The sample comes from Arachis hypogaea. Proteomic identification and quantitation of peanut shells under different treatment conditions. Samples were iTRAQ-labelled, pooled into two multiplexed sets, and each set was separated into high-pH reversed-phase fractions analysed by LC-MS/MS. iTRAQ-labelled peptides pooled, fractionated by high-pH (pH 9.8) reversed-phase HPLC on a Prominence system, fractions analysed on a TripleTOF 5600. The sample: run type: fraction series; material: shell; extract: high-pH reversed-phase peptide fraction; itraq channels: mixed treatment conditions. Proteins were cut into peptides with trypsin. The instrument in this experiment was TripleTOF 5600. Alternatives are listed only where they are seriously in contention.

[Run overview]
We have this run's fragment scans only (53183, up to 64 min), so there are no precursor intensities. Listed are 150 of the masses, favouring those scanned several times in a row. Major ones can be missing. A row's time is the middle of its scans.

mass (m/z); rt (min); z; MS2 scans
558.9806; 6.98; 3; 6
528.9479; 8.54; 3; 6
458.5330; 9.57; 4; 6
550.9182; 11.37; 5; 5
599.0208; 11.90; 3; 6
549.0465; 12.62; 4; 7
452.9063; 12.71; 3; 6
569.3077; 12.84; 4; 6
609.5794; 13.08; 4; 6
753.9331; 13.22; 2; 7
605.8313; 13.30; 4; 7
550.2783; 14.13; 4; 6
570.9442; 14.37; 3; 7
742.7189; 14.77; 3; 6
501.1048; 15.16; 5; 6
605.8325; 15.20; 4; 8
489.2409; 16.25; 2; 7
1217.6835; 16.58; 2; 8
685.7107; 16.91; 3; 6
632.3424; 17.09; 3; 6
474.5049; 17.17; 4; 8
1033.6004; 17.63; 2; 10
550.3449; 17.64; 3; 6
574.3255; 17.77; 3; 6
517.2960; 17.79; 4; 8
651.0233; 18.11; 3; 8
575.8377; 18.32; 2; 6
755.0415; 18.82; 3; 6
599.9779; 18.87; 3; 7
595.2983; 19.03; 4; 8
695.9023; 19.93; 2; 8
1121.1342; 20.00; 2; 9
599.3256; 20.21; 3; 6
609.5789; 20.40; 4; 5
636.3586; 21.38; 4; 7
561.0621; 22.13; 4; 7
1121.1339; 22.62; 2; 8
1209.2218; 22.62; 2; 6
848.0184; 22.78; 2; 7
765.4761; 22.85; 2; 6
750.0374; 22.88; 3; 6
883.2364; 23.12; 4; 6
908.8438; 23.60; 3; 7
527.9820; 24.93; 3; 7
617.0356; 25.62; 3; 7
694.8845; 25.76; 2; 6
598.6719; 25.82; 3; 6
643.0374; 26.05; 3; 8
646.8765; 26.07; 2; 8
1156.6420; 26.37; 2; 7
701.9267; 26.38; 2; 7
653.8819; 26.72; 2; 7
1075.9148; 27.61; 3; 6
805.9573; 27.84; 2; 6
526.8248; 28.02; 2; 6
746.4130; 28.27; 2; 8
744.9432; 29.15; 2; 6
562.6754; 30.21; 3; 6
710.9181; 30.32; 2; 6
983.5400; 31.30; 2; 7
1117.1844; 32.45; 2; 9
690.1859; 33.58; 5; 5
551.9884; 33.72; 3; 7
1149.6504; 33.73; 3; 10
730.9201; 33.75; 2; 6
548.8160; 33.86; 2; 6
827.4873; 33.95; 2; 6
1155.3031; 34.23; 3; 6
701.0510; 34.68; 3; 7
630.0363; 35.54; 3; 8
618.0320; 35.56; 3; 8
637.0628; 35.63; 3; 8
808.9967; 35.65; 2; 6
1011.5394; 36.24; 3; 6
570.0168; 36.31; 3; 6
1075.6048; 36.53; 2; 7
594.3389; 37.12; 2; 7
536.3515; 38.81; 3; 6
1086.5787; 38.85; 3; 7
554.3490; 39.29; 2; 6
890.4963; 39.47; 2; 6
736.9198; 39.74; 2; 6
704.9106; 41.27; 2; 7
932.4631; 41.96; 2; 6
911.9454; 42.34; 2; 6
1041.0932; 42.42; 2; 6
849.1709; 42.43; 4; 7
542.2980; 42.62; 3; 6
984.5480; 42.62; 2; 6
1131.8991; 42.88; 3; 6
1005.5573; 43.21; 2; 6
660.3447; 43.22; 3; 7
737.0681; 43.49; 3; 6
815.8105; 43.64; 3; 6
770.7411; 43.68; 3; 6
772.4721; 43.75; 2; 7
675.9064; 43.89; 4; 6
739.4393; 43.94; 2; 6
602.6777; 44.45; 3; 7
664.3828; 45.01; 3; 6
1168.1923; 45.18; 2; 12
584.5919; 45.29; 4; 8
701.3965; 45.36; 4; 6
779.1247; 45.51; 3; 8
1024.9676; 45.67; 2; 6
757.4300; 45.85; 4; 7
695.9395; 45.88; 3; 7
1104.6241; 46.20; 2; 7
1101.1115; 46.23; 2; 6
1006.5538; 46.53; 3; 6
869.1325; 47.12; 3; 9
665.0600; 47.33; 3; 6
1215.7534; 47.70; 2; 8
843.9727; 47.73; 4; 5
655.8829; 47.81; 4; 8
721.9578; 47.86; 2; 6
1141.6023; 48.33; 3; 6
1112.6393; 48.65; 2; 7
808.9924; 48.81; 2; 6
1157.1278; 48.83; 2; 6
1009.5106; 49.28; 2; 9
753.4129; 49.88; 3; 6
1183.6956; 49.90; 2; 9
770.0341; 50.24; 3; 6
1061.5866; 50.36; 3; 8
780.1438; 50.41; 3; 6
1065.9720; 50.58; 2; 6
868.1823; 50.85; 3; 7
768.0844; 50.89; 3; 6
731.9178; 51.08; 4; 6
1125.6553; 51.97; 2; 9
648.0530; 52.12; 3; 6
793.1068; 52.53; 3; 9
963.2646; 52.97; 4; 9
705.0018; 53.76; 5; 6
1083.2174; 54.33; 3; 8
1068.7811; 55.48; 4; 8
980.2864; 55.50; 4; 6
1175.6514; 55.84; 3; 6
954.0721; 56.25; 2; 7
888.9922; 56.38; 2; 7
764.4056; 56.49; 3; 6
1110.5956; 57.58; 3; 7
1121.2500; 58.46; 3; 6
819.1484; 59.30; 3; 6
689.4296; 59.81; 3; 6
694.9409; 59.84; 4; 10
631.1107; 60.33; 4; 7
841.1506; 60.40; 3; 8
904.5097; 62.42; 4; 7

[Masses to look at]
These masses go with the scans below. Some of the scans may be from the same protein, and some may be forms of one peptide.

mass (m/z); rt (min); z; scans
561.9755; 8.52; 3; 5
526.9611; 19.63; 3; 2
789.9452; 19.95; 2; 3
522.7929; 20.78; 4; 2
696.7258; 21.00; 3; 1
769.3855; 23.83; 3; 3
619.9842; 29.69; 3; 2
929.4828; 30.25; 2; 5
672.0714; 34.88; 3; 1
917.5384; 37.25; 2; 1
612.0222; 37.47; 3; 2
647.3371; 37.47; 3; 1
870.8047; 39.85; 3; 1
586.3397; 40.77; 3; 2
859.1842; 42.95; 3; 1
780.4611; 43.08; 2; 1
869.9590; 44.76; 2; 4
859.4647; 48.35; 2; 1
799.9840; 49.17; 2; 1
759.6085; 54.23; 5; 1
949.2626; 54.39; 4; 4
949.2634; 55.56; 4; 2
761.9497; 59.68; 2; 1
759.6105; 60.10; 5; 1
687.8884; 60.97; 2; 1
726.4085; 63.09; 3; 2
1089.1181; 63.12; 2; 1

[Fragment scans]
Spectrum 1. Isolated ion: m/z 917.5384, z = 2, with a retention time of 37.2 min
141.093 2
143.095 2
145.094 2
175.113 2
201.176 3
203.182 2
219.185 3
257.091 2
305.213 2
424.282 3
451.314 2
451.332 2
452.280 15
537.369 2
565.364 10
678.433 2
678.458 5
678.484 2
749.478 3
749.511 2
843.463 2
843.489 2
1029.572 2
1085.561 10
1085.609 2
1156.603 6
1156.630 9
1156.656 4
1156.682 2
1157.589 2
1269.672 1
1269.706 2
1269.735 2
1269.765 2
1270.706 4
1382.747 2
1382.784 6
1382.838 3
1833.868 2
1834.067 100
Fragment ions:
- 843.463: y7
- 1085.561: y11
- 1156.603: y12 +A
- 1269.672: y13 +I
- 1382.747: y14 +L
- 452.280: b1 +[+304.2054]-F
- 565.364: b2 +L
- 678.458: b3 +I
- 749.478: b4 +A
- 424.282: a1
- 537.369: a2
- 305.213: tag ion
Call: [+304.2054]-FLIAGGGAPEIELSR
Confidence: probable

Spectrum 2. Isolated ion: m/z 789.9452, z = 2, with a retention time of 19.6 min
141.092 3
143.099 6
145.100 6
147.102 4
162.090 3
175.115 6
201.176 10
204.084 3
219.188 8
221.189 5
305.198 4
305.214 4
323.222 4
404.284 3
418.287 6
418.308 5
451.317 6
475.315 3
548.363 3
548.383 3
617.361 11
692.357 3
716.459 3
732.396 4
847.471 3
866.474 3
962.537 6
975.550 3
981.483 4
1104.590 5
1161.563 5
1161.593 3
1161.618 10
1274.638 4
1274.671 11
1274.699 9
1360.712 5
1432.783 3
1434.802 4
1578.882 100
Fragment ions:
- 175.115: y1 +R
- 617.361: y5
- 732.396: y6 +D
- 1161.563: y11
- 418.287: b1 +[+304.2054]-L
- 475.315: b2 +G
- 847.471: b6
Call: [+304.2054]-LGGTVDDTELVR
Confidence: probable

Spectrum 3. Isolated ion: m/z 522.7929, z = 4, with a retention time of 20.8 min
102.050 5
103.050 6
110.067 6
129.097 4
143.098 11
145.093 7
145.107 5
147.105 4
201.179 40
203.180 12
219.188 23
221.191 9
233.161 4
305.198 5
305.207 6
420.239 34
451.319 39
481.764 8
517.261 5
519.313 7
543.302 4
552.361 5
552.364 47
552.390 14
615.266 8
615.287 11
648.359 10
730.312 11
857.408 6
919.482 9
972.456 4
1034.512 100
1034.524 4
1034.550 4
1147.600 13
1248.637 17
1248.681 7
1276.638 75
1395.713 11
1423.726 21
Fragment ions:
- 451.319: y1 +K[+304.2054]
- 552.364: y2 +T
- 420.239: b1 +[+304.2054]-D
- 519.313: b2 +V
- 648.359: b3 +E
- 919.482: b5 +RD
- 1034.512: b6 +D
- 1147.600: b7 +I
- 1276.638: b8 +E
- 1423.726: b9 +F
- 1248.637: a8
- 1395.713: a9
Call: [+304.2054]-DVERDDIEFITK[+304.2054]
Confidence: confident

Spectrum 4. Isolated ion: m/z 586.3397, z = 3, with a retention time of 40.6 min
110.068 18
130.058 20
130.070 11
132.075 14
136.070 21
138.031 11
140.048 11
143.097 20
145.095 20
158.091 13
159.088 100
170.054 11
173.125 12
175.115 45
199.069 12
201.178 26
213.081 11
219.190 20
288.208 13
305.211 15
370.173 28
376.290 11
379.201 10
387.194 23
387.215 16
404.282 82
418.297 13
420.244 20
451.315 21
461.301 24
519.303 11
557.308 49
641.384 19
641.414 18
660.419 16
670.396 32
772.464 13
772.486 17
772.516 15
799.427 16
Fragment ions:
- 387.194: y3 +PDR
- 557.308: y5 +GI
- 670.396: y6 +I
- 799.427: y7 +E
- 404.282: b1 +[+304.2054]-V
- 461.301: b2 +G
- 772.486: b5 +PTL
- 158.091: y1-NH3
- 370.173: y3-NH3
- 641.384: b4-H2O
- 376.290: a1
- 305.211: tag ion
Call: [+304.2054]-VGPTLWEIGIPDR
Confidence: confident

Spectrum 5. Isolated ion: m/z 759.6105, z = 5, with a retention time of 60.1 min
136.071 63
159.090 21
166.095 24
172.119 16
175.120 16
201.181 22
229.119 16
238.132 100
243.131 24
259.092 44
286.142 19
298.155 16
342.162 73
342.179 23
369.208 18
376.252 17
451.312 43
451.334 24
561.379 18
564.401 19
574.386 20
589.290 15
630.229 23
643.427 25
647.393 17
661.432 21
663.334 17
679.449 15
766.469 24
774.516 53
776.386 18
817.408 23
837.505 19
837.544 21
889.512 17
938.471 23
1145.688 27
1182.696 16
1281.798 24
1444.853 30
Fragment ions:
- 175.120: y1 +R
- 589.290: y5
- 1182.696: b6
- 1281.798: b7 +V
- 1444.853: b8 +Y
- 286.142: y5-H2O^2
- 159.090: Imm-W
Call: [+304.2054]-K[+304.2054]GPFGSVYLDGIDLDIEGGSNLYWDDLAR
Confidence: possible

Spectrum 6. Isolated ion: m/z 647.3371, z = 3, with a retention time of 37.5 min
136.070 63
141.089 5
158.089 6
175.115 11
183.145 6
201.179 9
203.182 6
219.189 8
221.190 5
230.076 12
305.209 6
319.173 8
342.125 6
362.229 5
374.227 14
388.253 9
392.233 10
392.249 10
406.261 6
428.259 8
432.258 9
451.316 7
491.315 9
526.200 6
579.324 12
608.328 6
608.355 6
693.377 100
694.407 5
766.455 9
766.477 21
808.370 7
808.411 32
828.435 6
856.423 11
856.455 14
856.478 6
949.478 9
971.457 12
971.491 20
Fragment ions:
- 319.173: y3 +SGR
- 432.258: y4 +L
- 579.324: y5 +F
- 808.411: y7 +NN[+0.9840]
- 971.457: y8 +Y
- 392.249: b1 +[+304.2054]-S
- 491.315: b2 +V
- 693.377: b4 +SD
- 856.423: b5 +Y
Call: [+304.2054]-SVSDYLYNN[+0.9840]FLSGR
Confidence: likely
Runners-up: [+304.2054]-SVSDYLYN[+0.9840]NFLSGR - unlikely

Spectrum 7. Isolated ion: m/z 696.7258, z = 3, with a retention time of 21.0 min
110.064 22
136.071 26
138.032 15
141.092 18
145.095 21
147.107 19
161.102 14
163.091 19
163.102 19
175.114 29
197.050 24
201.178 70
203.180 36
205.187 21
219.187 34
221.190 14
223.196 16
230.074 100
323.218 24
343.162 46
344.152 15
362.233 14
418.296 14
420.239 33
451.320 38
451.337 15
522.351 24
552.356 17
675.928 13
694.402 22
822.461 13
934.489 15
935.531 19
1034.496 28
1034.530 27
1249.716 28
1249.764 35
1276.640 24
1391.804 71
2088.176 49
The same neutral mass as scan 3, in a different charge state and at about the same time. The peaks in common include that scan's b1, b6, b8, y1 and y2.
Fragment ions:
- 451.320: y1 +K[+304.2054]
- 552.356: y2 +T
- 420.239: b1 +[+304.2054]-D
- 1034.496: b6
- 1276.640: b8 +IE
Call: [+304.2054]-DVERDDIEFITK[+304.2054]
Confidence: probable

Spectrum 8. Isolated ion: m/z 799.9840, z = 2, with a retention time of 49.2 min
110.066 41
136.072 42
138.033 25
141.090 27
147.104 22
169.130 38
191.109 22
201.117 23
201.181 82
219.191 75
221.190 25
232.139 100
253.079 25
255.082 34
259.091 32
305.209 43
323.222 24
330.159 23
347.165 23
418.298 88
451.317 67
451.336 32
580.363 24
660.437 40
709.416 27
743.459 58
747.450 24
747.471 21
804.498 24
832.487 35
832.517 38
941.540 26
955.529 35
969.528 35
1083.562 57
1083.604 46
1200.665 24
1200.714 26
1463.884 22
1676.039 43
Fragment ions:
- 451.317: y1 +K[+304.2054]
- 580.363: y2 +E
- 418.298: b1 +[+304.2054]-I
- 660.437: b3 +LE
Call: [+304.2054]-ILEEVMEK[+304.2054]
Confidence: unlikely
Runners-up: [+304.2054]-IPNFLEEK[+304.2054] picked at isotope +1 - unlikely

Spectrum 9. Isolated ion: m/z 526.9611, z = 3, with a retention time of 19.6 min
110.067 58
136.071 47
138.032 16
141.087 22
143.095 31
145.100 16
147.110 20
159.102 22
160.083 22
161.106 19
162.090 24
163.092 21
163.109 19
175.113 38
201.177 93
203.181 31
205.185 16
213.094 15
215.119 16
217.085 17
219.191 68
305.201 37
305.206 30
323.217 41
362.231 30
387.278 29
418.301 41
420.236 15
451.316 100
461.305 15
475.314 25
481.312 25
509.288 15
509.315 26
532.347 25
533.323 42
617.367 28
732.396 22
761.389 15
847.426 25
Fragment ions:
- 387.278: y3 +LVR
- 617.367: y5 +TE
- 732.396: y6 +D
- 847.426: y7 +D
- 418.301: b1 +[+304.2054]-L
- 532.347: b3 +GG
Call: [+304.2054]-LGGTVDDTELVR
Confidence: confident

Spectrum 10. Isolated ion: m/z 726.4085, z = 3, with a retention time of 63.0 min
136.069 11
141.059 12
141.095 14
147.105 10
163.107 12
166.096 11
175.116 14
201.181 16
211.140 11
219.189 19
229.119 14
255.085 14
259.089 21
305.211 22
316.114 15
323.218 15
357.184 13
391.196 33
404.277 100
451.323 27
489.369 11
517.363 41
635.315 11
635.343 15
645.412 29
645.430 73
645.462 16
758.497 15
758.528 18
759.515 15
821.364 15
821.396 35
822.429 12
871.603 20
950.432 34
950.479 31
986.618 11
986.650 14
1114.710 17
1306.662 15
Fragment ions:
- 175.116: y1 +R
- 391.196: y3 +SE
- 635.315: y5 +MI
- 821.396: y7 +GE
- 950.432: y8 +E
- 404.277: b1 +[+304.2054]-V
- 517.363: b2 +L
- 645.430: b3 +Q
- 758.497: b4 +I
- 871.603: b5 +L
- 986.618: b6 +D
- 489.369: a2
- 229.119: internal-LD
- 316.114: internal-EGE
- 305.211: tag ion
Call: [+304.2054]-VLQILDQLEGEMISER
Confidence: confident

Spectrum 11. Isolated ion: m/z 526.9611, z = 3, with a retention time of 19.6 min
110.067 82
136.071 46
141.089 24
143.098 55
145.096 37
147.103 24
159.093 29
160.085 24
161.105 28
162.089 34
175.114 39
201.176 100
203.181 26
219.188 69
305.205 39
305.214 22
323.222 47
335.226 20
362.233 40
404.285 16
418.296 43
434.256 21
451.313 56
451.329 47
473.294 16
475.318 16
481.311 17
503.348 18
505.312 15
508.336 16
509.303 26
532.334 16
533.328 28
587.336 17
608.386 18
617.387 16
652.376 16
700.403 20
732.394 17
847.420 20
Same precursor as scan 9 and at about the same time. The peaks in common include scan 9's b1, b3, y6 and y7.
Fragment ions:
- 732.394: y6
- 847.420: y7 +D
- 418.296: b1 +[+304.2054]-L
- 475.318: b2 +G
- 532.334: b3 +G
- 305.214: tag ion
Call: [+304.2054]-LGGTVDDTELVR
Confidence: probable

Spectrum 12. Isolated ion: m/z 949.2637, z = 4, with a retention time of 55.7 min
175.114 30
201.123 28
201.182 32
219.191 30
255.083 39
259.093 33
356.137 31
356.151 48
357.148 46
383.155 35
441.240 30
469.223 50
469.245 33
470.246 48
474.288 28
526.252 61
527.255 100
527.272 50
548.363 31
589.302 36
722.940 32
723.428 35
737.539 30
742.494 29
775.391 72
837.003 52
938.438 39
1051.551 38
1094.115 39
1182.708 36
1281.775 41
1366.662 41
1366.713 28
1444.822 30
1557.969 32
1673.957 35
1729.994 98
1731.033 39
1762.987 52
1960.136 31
Fragment ions:
- 589.302: y5
- 938.438: y7 +YW
- 1366.662: y12
- 1182.708: b6
- 1281.775: b7 +V
- 1444.822: b8 +Y
- 1729.994: b11 +LDG
Call: [+304.2054]-K[+304.2054]GPFGSVYLDGIDLDIEGGSNLYWDDLAR
Confidence: probable

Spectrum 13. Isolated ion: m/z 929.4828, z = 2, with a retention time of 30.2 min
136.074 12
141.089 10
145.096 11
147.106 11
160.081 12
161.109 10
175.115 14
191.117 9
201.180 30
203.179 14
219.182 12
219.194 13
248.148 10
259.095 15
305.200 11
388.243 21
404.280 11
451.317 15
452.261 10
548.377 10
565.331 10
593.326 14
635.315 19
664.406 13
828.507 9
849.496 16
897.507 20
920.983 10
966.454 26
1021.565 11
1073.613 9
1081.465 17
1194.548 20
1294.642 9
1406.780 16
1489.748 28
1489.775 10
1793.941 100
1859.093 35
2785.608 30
Fragment ions:
- 635.315: y5
- 1081.465: y9
- 1194.548: y10 +L
- 452.261: b1 +[+304.2054]-M[+15.9949]
- 565.331: b2 +L
- 664.406: b3 +V
- 1021.565: b6 +LDE
Call: [+304.2054]-M[+15.9949]LVLDESDEMLSR
Confidence: probable

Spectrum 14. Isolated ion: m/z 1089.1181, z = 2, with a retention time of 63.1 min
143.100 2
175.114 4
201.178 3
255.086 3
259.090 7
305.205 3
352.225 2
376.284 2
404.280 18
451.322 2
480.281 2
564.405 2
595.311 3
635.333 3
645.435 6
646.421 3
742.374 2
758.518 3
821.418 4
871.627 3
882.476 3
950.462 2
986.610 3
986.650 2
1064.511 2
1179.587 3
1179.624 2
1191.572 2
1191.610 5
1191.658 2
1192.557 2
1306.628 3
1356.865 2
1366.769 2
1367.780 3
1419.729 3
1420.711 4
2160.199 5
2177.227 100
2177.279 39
Same neutral mass as scan 10, at another charge and at about the same time. Recurring here: scan 10's b1, b3 and b6.
Fragment ions:
- 1191.572: y10
- 404.280: b1 +[+304.2054]-V
- 645.435: b3 +LQ
- 758.518: b4 +I
- 986.610: b6 +LD
- 376.284: a1
Call: [+304.2054]-VLQILDQLEGEMISER
Confidence: probable

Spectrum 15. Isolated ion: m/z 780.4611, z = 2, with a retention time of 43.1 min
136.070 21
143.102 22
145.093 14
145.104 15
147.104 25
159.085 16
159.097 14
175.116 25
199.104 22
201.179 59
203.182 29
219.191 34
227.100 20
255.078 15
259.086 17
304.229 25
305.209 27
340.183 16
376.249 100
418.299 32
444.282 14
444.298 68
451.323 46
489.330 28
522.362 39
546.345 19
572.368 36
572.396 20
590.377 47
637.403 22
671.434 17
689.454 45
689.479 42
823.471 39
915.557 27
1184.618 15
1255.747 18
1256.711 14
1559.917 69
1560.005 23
Fragment ions:
- 175.116: y1 +R
- 444.298: y4 +IVG
- 418.299: b1 +[+304.2054]-I
- 546.345: b2 +Q
Call: [+304.2054]-IQDILNN[+0.9840]IVGR
Confidence: unlikely
Runners-up: [+304.2054]-IQQQLLELDR - unlikely

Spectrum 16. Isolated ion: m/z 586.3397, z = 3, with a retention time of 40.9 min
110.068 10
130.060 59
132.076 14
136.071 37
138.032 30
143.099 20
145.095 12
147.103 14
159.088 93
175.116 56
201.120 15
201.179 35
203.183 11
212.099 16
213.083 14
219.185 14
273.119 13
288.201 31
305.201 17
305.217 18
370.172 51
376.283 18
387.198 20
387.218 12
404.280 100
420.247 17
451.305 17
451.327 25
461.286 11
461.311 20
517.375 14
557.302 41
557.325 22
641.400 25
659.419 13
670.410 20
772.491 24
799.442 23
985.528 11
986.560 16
Same precursor as scan 4 and at about the same time. The peaks in common include scan 4's b1, b2, b5, y3, y5 and y7.
Fragment ions:
- 175.116: y1 +R
- 387.198: y3 +PD
- 557.302: y5 +GI
- 799.442: y7 +EI
- 985.528: y8 +W
- 404.280: b1 +[+304.2054]-V
- 461.311: b2 +G
- 772.491: b5 +PTL
- 273.119: y2-NH3
- 370.172: y3-NH3
- 641.400: b4-H2O
- 376.283: a1
Call: [+304.2054]-VGPTLWEIGIPDR
Confidence: confident

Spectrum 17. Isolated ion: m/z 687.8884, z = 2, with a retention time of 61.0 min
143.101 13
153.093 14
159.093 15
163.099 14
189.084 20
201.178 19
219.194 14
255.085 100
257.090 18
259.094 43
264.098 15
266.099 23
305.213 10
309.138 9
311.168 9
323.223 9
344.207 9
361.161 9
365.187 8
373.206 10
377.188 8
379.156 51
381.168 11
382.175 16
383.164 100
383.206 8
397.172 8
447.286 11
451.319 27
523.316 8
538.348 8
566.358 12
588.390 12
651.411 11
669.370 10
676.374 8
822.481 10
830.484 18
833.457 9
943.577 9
Fragment ions: no assignments
Call: unknown

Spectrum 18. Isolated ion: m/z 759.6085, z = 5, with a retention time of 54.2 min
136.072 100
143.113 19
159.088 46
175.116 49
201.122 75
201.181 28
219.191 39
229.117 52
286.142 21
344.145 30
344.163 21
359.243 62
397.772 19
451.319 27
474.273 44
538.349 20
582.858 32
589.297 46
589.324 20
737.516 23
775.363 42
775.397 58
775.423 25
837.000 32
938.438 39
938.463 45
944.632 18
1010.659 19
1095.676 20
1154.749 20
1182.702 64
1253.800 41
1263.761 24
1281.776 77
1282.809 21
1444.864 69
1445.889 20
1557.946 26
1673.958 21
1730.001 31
Same neutral mass as scan 12, at another charge. Shared peaks include scan 12's b6, b7, b11, y5 and y7.
Fragment ions:
- 175.116: y1 +R
- 359.243: y3 +LA
- 474.273: y4 +D
- 589.297: y5 +D
- 775.363: y6 +W
- 938.438: y7 +Y
- 737.516: b1 +[+304.2054]-K[+304.2054]
- 397.772: b2^2 +G
- 1095.676: b5 +PFG
- 1182.702: b6 +S
- 1281.776: b7 +V
- 1444.864: b8 +Y
- 1557.946: b9 +L
- 1730.001: b11 +DG
- 286.142: y5-H2O^2
- 582.858: b6-H2O^2
- 1263.761: b7-H2O
- 229.117: internal-LD
- 344.145: internal-DLD
Call: [+304.2054]-K[+304.2054]GPFGSVYLDGIDLDIEGGSNLYWDDLAR
Confidence: confident

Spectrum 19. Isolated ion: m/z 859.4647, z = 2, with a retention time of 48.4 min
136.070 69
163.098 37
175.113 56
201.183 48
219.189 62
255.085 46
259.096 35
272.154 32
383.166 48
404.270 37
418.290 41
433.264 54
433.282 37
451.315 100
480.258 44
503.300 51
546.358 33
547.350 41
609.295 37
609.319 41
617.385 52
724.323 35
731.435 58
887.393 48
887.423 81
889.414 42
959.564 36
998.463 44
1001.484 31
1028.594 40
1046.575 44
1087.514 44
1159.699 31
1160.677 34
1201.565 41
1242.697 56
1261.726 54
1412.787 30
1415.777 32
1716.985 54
Fragment ions: no assignments
Call: no confident match

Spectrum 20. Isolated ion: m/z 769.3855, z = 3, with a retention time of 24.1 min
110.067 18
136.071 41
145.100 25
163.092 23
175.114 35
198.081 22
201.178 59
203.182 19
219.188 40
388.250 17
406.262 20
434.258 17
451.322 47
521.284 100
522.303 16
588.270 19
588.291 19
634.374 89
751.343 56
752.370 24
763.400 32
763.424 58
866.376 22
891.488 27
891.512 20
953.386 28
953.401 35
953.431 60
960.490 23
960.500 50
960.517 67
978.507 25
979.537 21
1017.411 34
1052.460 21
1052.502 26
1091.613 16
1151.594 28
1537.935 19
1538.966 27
Fragment ions:
- 1017.411: y8
- 406.262: b1 +[+304.2054]-T
- 521.284: b2 +D
- 634.374: b3 +I
- 763.424: b4 +E
- 891.488: b5 +Q
- 978.507: b6 +S
- 751.343: y6-CH4SO
- 953.401: y8-CH4SO
- 960.490: b6-H2O
Call: [+304.2054]-TDIEQSIVVSDYSQM[+15.9949]DR
Confidence: probable

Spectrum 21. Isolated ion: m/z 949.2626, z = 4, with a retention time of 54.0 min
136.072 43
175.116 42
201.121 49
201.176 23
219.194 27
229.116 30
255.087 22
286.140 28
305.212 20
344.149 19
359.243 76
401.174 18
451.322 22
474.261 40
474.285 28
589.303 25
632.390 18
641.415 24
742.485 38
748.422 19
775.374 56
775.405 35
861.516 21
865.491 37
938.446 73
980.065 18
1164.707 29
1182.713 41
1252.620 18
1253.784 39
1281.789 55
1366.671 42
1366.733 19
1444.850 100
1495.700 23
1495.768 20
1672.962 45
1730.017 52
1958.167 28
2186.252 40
The same precursor as scan 12, but 2 min earlier. The peaks in common include scan 12's b6, b7, b8, b11, y5, y7 and y12.
Fragment ions:
- 175.116: y1 +R
- 359.243: y3 +LA
- 474.261: y4 +D
- 589.303: y5 +D
- 775.374: y6 +W
- 938.446: y7 +Y
- 1252.620: y10 +SNL
- 1366.671: y12 +GG
- 1495.700: y13 +E
- 1182.713: b6
- 1281.789: b7 +V
- 1444.850: b8 +Y
- 1672.962: b10 +LD
- 1730.017: b11 +G
- 865.491: b11^2
- 2186.252: b15
- 286.140: y5-H2O^2
- 1164.707: b6-H2O
- 632.390: b7-H2O^2
- 1253.784: a7
- 344.149: internal-DLD
- 305.212: tag ion
Call: [+304.2054]-K[+304.2054]GPFGSVYLDGIDLDIEGGSNLYWDDLAR
Confidence: probable

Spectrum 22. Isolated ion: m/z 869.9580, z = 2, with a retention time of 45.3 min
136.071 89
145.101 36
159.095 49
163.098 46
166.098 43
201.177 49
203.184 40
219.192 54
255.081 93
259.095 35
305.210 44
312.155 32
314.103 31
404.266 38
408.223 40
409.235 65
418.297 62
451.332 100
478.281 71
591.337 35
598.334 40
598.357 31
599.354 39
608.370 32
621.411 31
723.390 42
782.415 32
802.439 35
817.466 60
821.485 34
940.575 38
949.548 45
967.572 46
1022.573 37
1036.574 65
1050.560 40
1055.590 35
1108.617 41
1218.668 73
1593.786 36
Fragment ions: no assignments
Call: unidentified

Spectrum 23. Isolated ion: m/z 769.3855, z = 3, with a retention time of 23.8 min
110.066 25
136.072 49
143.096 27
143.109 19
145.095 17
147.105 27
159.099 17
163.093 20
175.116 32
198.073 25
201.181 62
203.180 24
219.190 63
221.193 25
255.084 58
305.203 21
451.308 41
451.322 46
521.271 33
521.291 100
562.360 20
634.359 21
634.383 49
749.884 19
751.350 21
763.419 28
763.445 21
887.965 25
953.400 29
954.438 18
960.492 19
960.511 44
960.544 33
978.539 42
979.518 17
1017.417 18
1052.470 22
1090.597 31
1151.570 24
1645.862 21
Same precursor as scan 20 and at about the same time. Shared peaks include scan 20's b2, b3 and b4.
Fragment ions:
- 175.116: y1 +R
- 521.291: b2 +[+304.2054]-TD
- 634.359: b3 +I
- 763.419: b4 +E
- 953.400: y8-CH4SO
- 1052.470: y9-CH4SO
- 960.492: b6-H2O
Call: [+304.2054]-TDIEQSIVVSDYSQM[+15.9949]DR
Confidence: probable

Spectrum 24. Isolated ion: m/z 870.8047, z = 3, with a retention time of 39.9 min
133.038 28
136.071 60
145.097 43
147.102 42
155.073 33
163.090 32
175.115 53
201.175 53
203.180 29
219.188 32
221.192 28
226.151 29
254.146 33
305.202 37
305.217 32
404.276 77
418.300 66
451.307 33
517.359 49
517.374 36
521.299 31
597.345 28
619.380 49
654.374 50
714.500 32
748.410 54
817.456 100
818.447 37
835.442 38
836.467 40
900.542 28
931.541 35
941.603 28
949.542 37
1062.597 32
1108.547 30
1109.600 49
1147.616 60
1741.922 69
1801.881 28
Fragment ions:
- 818.447: y8
- 931.541: y9 +I
- 1147.616: b18^2
- 1108.547: b7-H2O
Call: [+304.2054]-EFMNSGRLVPDEIVTAMVAAR
Confidence: possible

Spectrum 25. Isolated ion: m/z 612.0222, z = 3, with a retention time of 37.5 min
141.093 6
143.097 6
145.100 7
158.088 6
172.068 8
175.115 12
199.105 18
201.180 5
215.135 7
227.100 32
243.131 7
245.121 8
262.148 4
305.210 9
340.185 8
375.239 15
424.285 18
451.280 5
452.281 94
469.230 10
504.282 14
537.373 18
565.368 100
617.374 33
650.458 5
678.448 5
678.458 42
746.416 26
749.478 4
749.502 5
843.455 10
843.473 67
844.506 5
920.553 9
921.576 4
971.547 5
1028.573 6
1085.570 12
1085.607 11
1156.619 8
Same neutral mass as scan 1, in a different charge state and at about the same time. The peaks in common include scan 1's b1, b2, b3, b4, y7 and y11.
Fragment ions:
- 262.148: y2 +SR
- 375.239: y3 +L
- 504.282: y4 +E
- 617.374: y5 +I
- 746.416: y6 +E
- 843.455: y7 +P
- 1085.570: y11
- 452.281: b1 +[+304.2054]-F
- 565.368: b2 +L
- 678.448: b3 +I
- 749.478: b4 +A
- 920.553: b7 +GGG
- 245.121: y2-NH3
- 424.285: a1
- 537.373: a2
- 650.458: a3
- 340.185: internal-PEI
- 469.230: internal-PEIE
Call: [+304.2054]-FLIAGGGAPEIELSR
Confidence: confident

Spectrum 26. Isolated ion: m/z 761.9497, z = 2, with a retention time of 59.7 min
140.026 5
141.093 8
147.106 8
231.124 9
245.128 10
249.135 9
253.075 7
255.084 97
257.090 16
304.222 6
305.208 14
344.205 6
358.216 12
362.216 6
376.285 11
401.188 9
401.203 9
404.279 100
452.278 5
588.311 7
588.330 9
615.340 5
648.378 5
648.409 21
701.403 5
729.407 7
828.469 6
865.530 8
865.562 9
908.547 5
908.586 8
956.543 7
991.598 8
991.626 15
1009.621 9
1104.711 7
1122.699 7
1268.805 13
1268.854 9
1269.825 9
Fragment ions: no assignments
Call: none found

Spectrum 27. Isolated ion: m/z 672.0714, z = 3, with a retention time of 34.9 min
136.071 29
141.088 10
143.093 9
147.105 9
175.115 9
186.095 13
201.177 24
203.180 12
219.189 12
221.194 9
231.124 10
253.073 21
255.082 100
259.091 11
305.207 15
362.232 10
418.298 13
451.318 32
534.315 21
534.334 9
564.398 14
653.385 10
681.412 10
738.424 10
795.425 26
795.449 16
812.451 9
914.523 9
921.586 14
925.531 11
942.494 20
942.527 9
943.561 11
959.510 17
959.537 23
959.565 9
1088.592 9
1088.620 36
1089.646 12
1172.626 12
Fragment ions:
- 451.318: y1 +K[+304.2054]
- 564.398: y2 +L
- 921.586: y5 +PPY
- 418.298: b1 +[+304.2054]-L
Call: [+304.2054]-LLGYENVPPYLK[+304.2054]
Confidence: probable

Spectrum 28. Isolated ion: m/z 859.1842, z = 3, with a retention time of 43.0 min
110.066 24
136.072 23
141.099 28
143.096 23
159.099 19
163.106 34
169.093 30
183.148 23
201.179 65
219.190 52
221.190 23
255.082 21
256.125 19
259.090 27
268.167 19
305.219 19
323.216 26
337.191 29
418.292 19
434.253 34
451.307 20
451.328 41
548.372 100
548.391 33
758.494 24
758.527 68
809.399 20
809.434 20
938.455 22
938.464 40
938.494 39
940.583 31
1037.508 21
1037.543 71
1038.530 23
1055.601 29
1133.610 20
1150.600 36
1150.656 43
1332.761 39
Fragment ions:
- 451.307: y1 +K[+304.2054]
- 548.372: y2 +P
- 758.494: y4 +PL
- 434.253: b1 +[+304.2054]-E
- 809.399: b4 +FNN
- 938.455: b5 +E
- 1037.508: b6 +V
- 1150.600: b7 +L
Call: [+304.2054]-EFNNEVLLSPAVSIPLPK[+304.2054]
Confidence: probable

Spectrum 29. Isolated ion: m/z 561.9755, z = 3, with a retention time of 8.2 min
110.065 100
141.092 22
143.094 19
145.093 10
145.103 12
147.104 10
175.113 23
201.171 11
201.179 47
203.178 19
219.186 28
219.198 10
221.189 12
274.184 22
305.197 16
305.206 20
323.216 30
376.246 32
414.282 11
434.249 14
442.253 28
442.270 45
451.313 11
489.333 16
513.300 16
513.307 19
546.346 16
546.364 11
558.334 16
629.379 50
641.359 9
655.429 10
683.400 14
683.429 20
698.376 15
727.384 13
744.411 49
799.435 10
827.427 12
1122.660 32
Fragment ions:
- 274.184: y2 +VR
- 558.334: y5 +GIN
- 629.379: y6 +A
- 744.411: y7 +N[+0.9840]
- 442.270: b1 +[+304.2054]-H
- 513.307: b2 +A
- 641.359: b3 +Q
- 698.376: b4 +G
- 827.427: b5 +E
- 727.384: y7-NH3
- 414.282: a1
- 799.435: a5
Call: [+304.2054]-HAQGEIN[+0.9840]AGINVR
Confidence: confident

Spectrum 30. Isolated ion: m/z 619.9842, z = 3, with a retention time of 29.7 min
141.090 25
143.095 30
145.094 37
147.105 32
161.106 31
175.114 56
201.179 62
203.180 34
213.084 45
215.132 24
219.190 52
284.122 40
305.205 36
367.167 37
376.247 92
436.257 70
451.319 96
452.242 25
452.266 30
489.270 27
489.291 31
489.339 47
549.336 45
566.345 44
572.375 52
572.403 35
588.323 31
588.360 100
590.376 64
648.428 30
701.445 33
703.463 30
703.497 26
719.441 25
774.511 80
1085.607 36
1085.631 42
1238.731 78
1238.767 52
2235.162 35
Fragment ions:
- 436.257: b1 +[+304.2054]-M
- 549.336: b2 +L
Call: [+304.2054]-MLVLDESDEM[+15.9949]LSR
Confidence: possible

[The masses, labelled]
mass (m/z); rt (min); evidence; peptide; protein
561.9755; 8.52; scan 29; [+304.2054]-HAQGEIN[+0.9840]AGINVR; T-complex protein 1 subunit delta (A0A444ZUB2)
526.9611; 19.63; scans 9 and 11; [+304.2054]-LGGTVDDTELVR; T-complex protein 1 subunit delta (A0A444ZUB2)
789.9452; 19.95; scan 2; [+304.2054]-LGGTVDDTELVR; T-complex protein 1 subunit delta (A0A444ZUB2)
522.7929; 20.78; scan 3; [+304.2054]-DVERDDIEFITK[+304.2054]; T-complex protein 1 subunit delta (A0A444ZUB2)
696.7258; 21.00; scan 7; [+304.2054]-DVERDDIEFITK[+304.2054]; T-complex protein 1 subunit delta (A0A444ZUB2)
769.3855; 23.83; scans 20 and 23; [+304.2054]-TDIEQSIVVSDYSQM[+15.9949]DR; T-complex protein 1 subunit delta (A0A444ZUB2)
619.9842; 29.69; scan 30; [+304.2054]-MLVLDESDEM[+15.9949]LSR (uncertain); RNA helicase (A0A445DMJ3), if the peptide is right
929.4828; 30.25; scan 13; [+304.2054]-M[+15.9949]LVLDESDEMLSR; RNA helicase (A0A445DMJ3)
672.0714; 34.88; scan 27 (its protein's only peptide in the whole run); [+304.2054]-LLGYENVPPYLK[+304.2054]; Nuclear pore complex protein NUP205 (A0A445C0L4) (rests on one peptide)
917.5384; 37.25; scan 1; [+304.2054]-FLIAGGGAPEIELSR; T-complex protein 1 subunit delta (A0A444ZUB2)
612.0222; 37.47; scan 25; [+304.2054]-FLIAGGGAPEIELSR; T-complex protein 1 subunit delta (A0A444ZUB2)
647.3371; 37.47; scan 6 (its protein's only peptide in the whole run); [+304.2054]-SVSDYLYNN[+0.9840]FLSGR (site uncertain); chitinase (A0A445BDJ4) (rests on one peptide)
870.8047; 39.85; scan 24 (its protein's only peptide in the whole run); [+304.2054]-EFMNSGRLVPDEIVTAMVAAR (uncertain); adenylate kinase (A0A445A3I9), if the peptide is right (rests on one peptide)
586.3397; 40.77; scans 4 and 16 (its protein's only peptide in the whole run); [+304.2054]-VGPTLWEIGIPDR; rhamnogalacturonan endolyase (A0A445BU56) (rests on one peptide)
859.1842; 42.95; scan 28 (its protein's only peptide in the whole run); [+304.2054]-EFNNEVLLSPAVSIPLPK[+304.2054]; Uncharacterized protein (A0A445DVE9) (rests on one peptide)
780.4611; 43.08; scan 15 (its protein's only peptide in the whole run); [+304.2054]-IQDILNN[+0.9840]IVGR (only a guess); Glutaredoxin domain-containing protein (A0A445DXB7), if the peptide is right (rests on one peptide)
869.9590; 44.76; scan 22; unlabelled; -
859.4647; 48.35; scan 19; unlabelled; -
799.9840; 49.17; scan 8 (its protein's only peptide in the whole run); [+304.2054]-ILEEVMEK[+304.2054] (only a guess); DUF668 domain-containing protein (A0A444XT79), if the peptide is right (rests on one peptide)
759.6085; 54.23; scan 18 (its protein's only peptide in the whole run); [+304.2054]-K[+304.2054]GPFGSVYLDGIDLDIEGGSNLYWDDLAR; chitinase (A0A445BDJ4) (rests on one peptide)
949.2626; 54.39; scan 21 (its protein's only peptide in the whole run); [+304.2054]-K[+304.2054]GPFGSVYLDGIDLDIEGGSNLYWDDLAR; chitinase (A0A445BDJ4) (rests on one peptide)
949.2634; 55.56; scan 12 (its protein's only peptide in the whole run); [+304.2054]-K[+304.2054]GPFGSVYLDGIDLDIEGGSNLYWDDLAR; chitinase (A0A445BDJ4) (rests on one peptide)
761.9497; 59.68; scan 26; unlabelled; -
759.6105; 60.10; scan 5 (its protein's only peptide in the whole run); [+304.2054]-K[+304.2054]GPFGSVYLDGIDLDIEGGSNLYWDDLAR (uncertain); chitinase (A0A445BDJ4), if the peptide is right (rests on one peptide)
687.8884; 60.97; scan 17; unlabelled; -
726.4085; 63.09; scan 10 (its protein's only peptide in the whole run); [+304.2054]-VLQILDQLEGEMISER; SH3 domain-containing protein (A0A445A8K2) (rests on one peptide)
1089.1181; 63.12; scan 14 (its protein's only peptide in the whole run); [+304.2054]-VLQILDQLEGEMISER; SH3 domain-containing protein (A0A445A8K2) (rests on one peptide)

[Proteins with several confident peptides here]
- Scans 1, 2, 3, 7, 9, 11, 20, 23, 25 and 29: 5 peptides of T-complex protein 1 subunit delta (Ahy_B03g062418, A0A444ZUB2). These scans cover residues 208-219, 254-270, 323-334, 415-429 and 479-491 of its 534 residues.
- Scans 6, 12, 18 and 21: 2 peptides of chitinase (Ahy_A09g041694, A0A445BDJ4). These scans cover residues 181-223 of its 237 residues. Scan 5 may belong here too.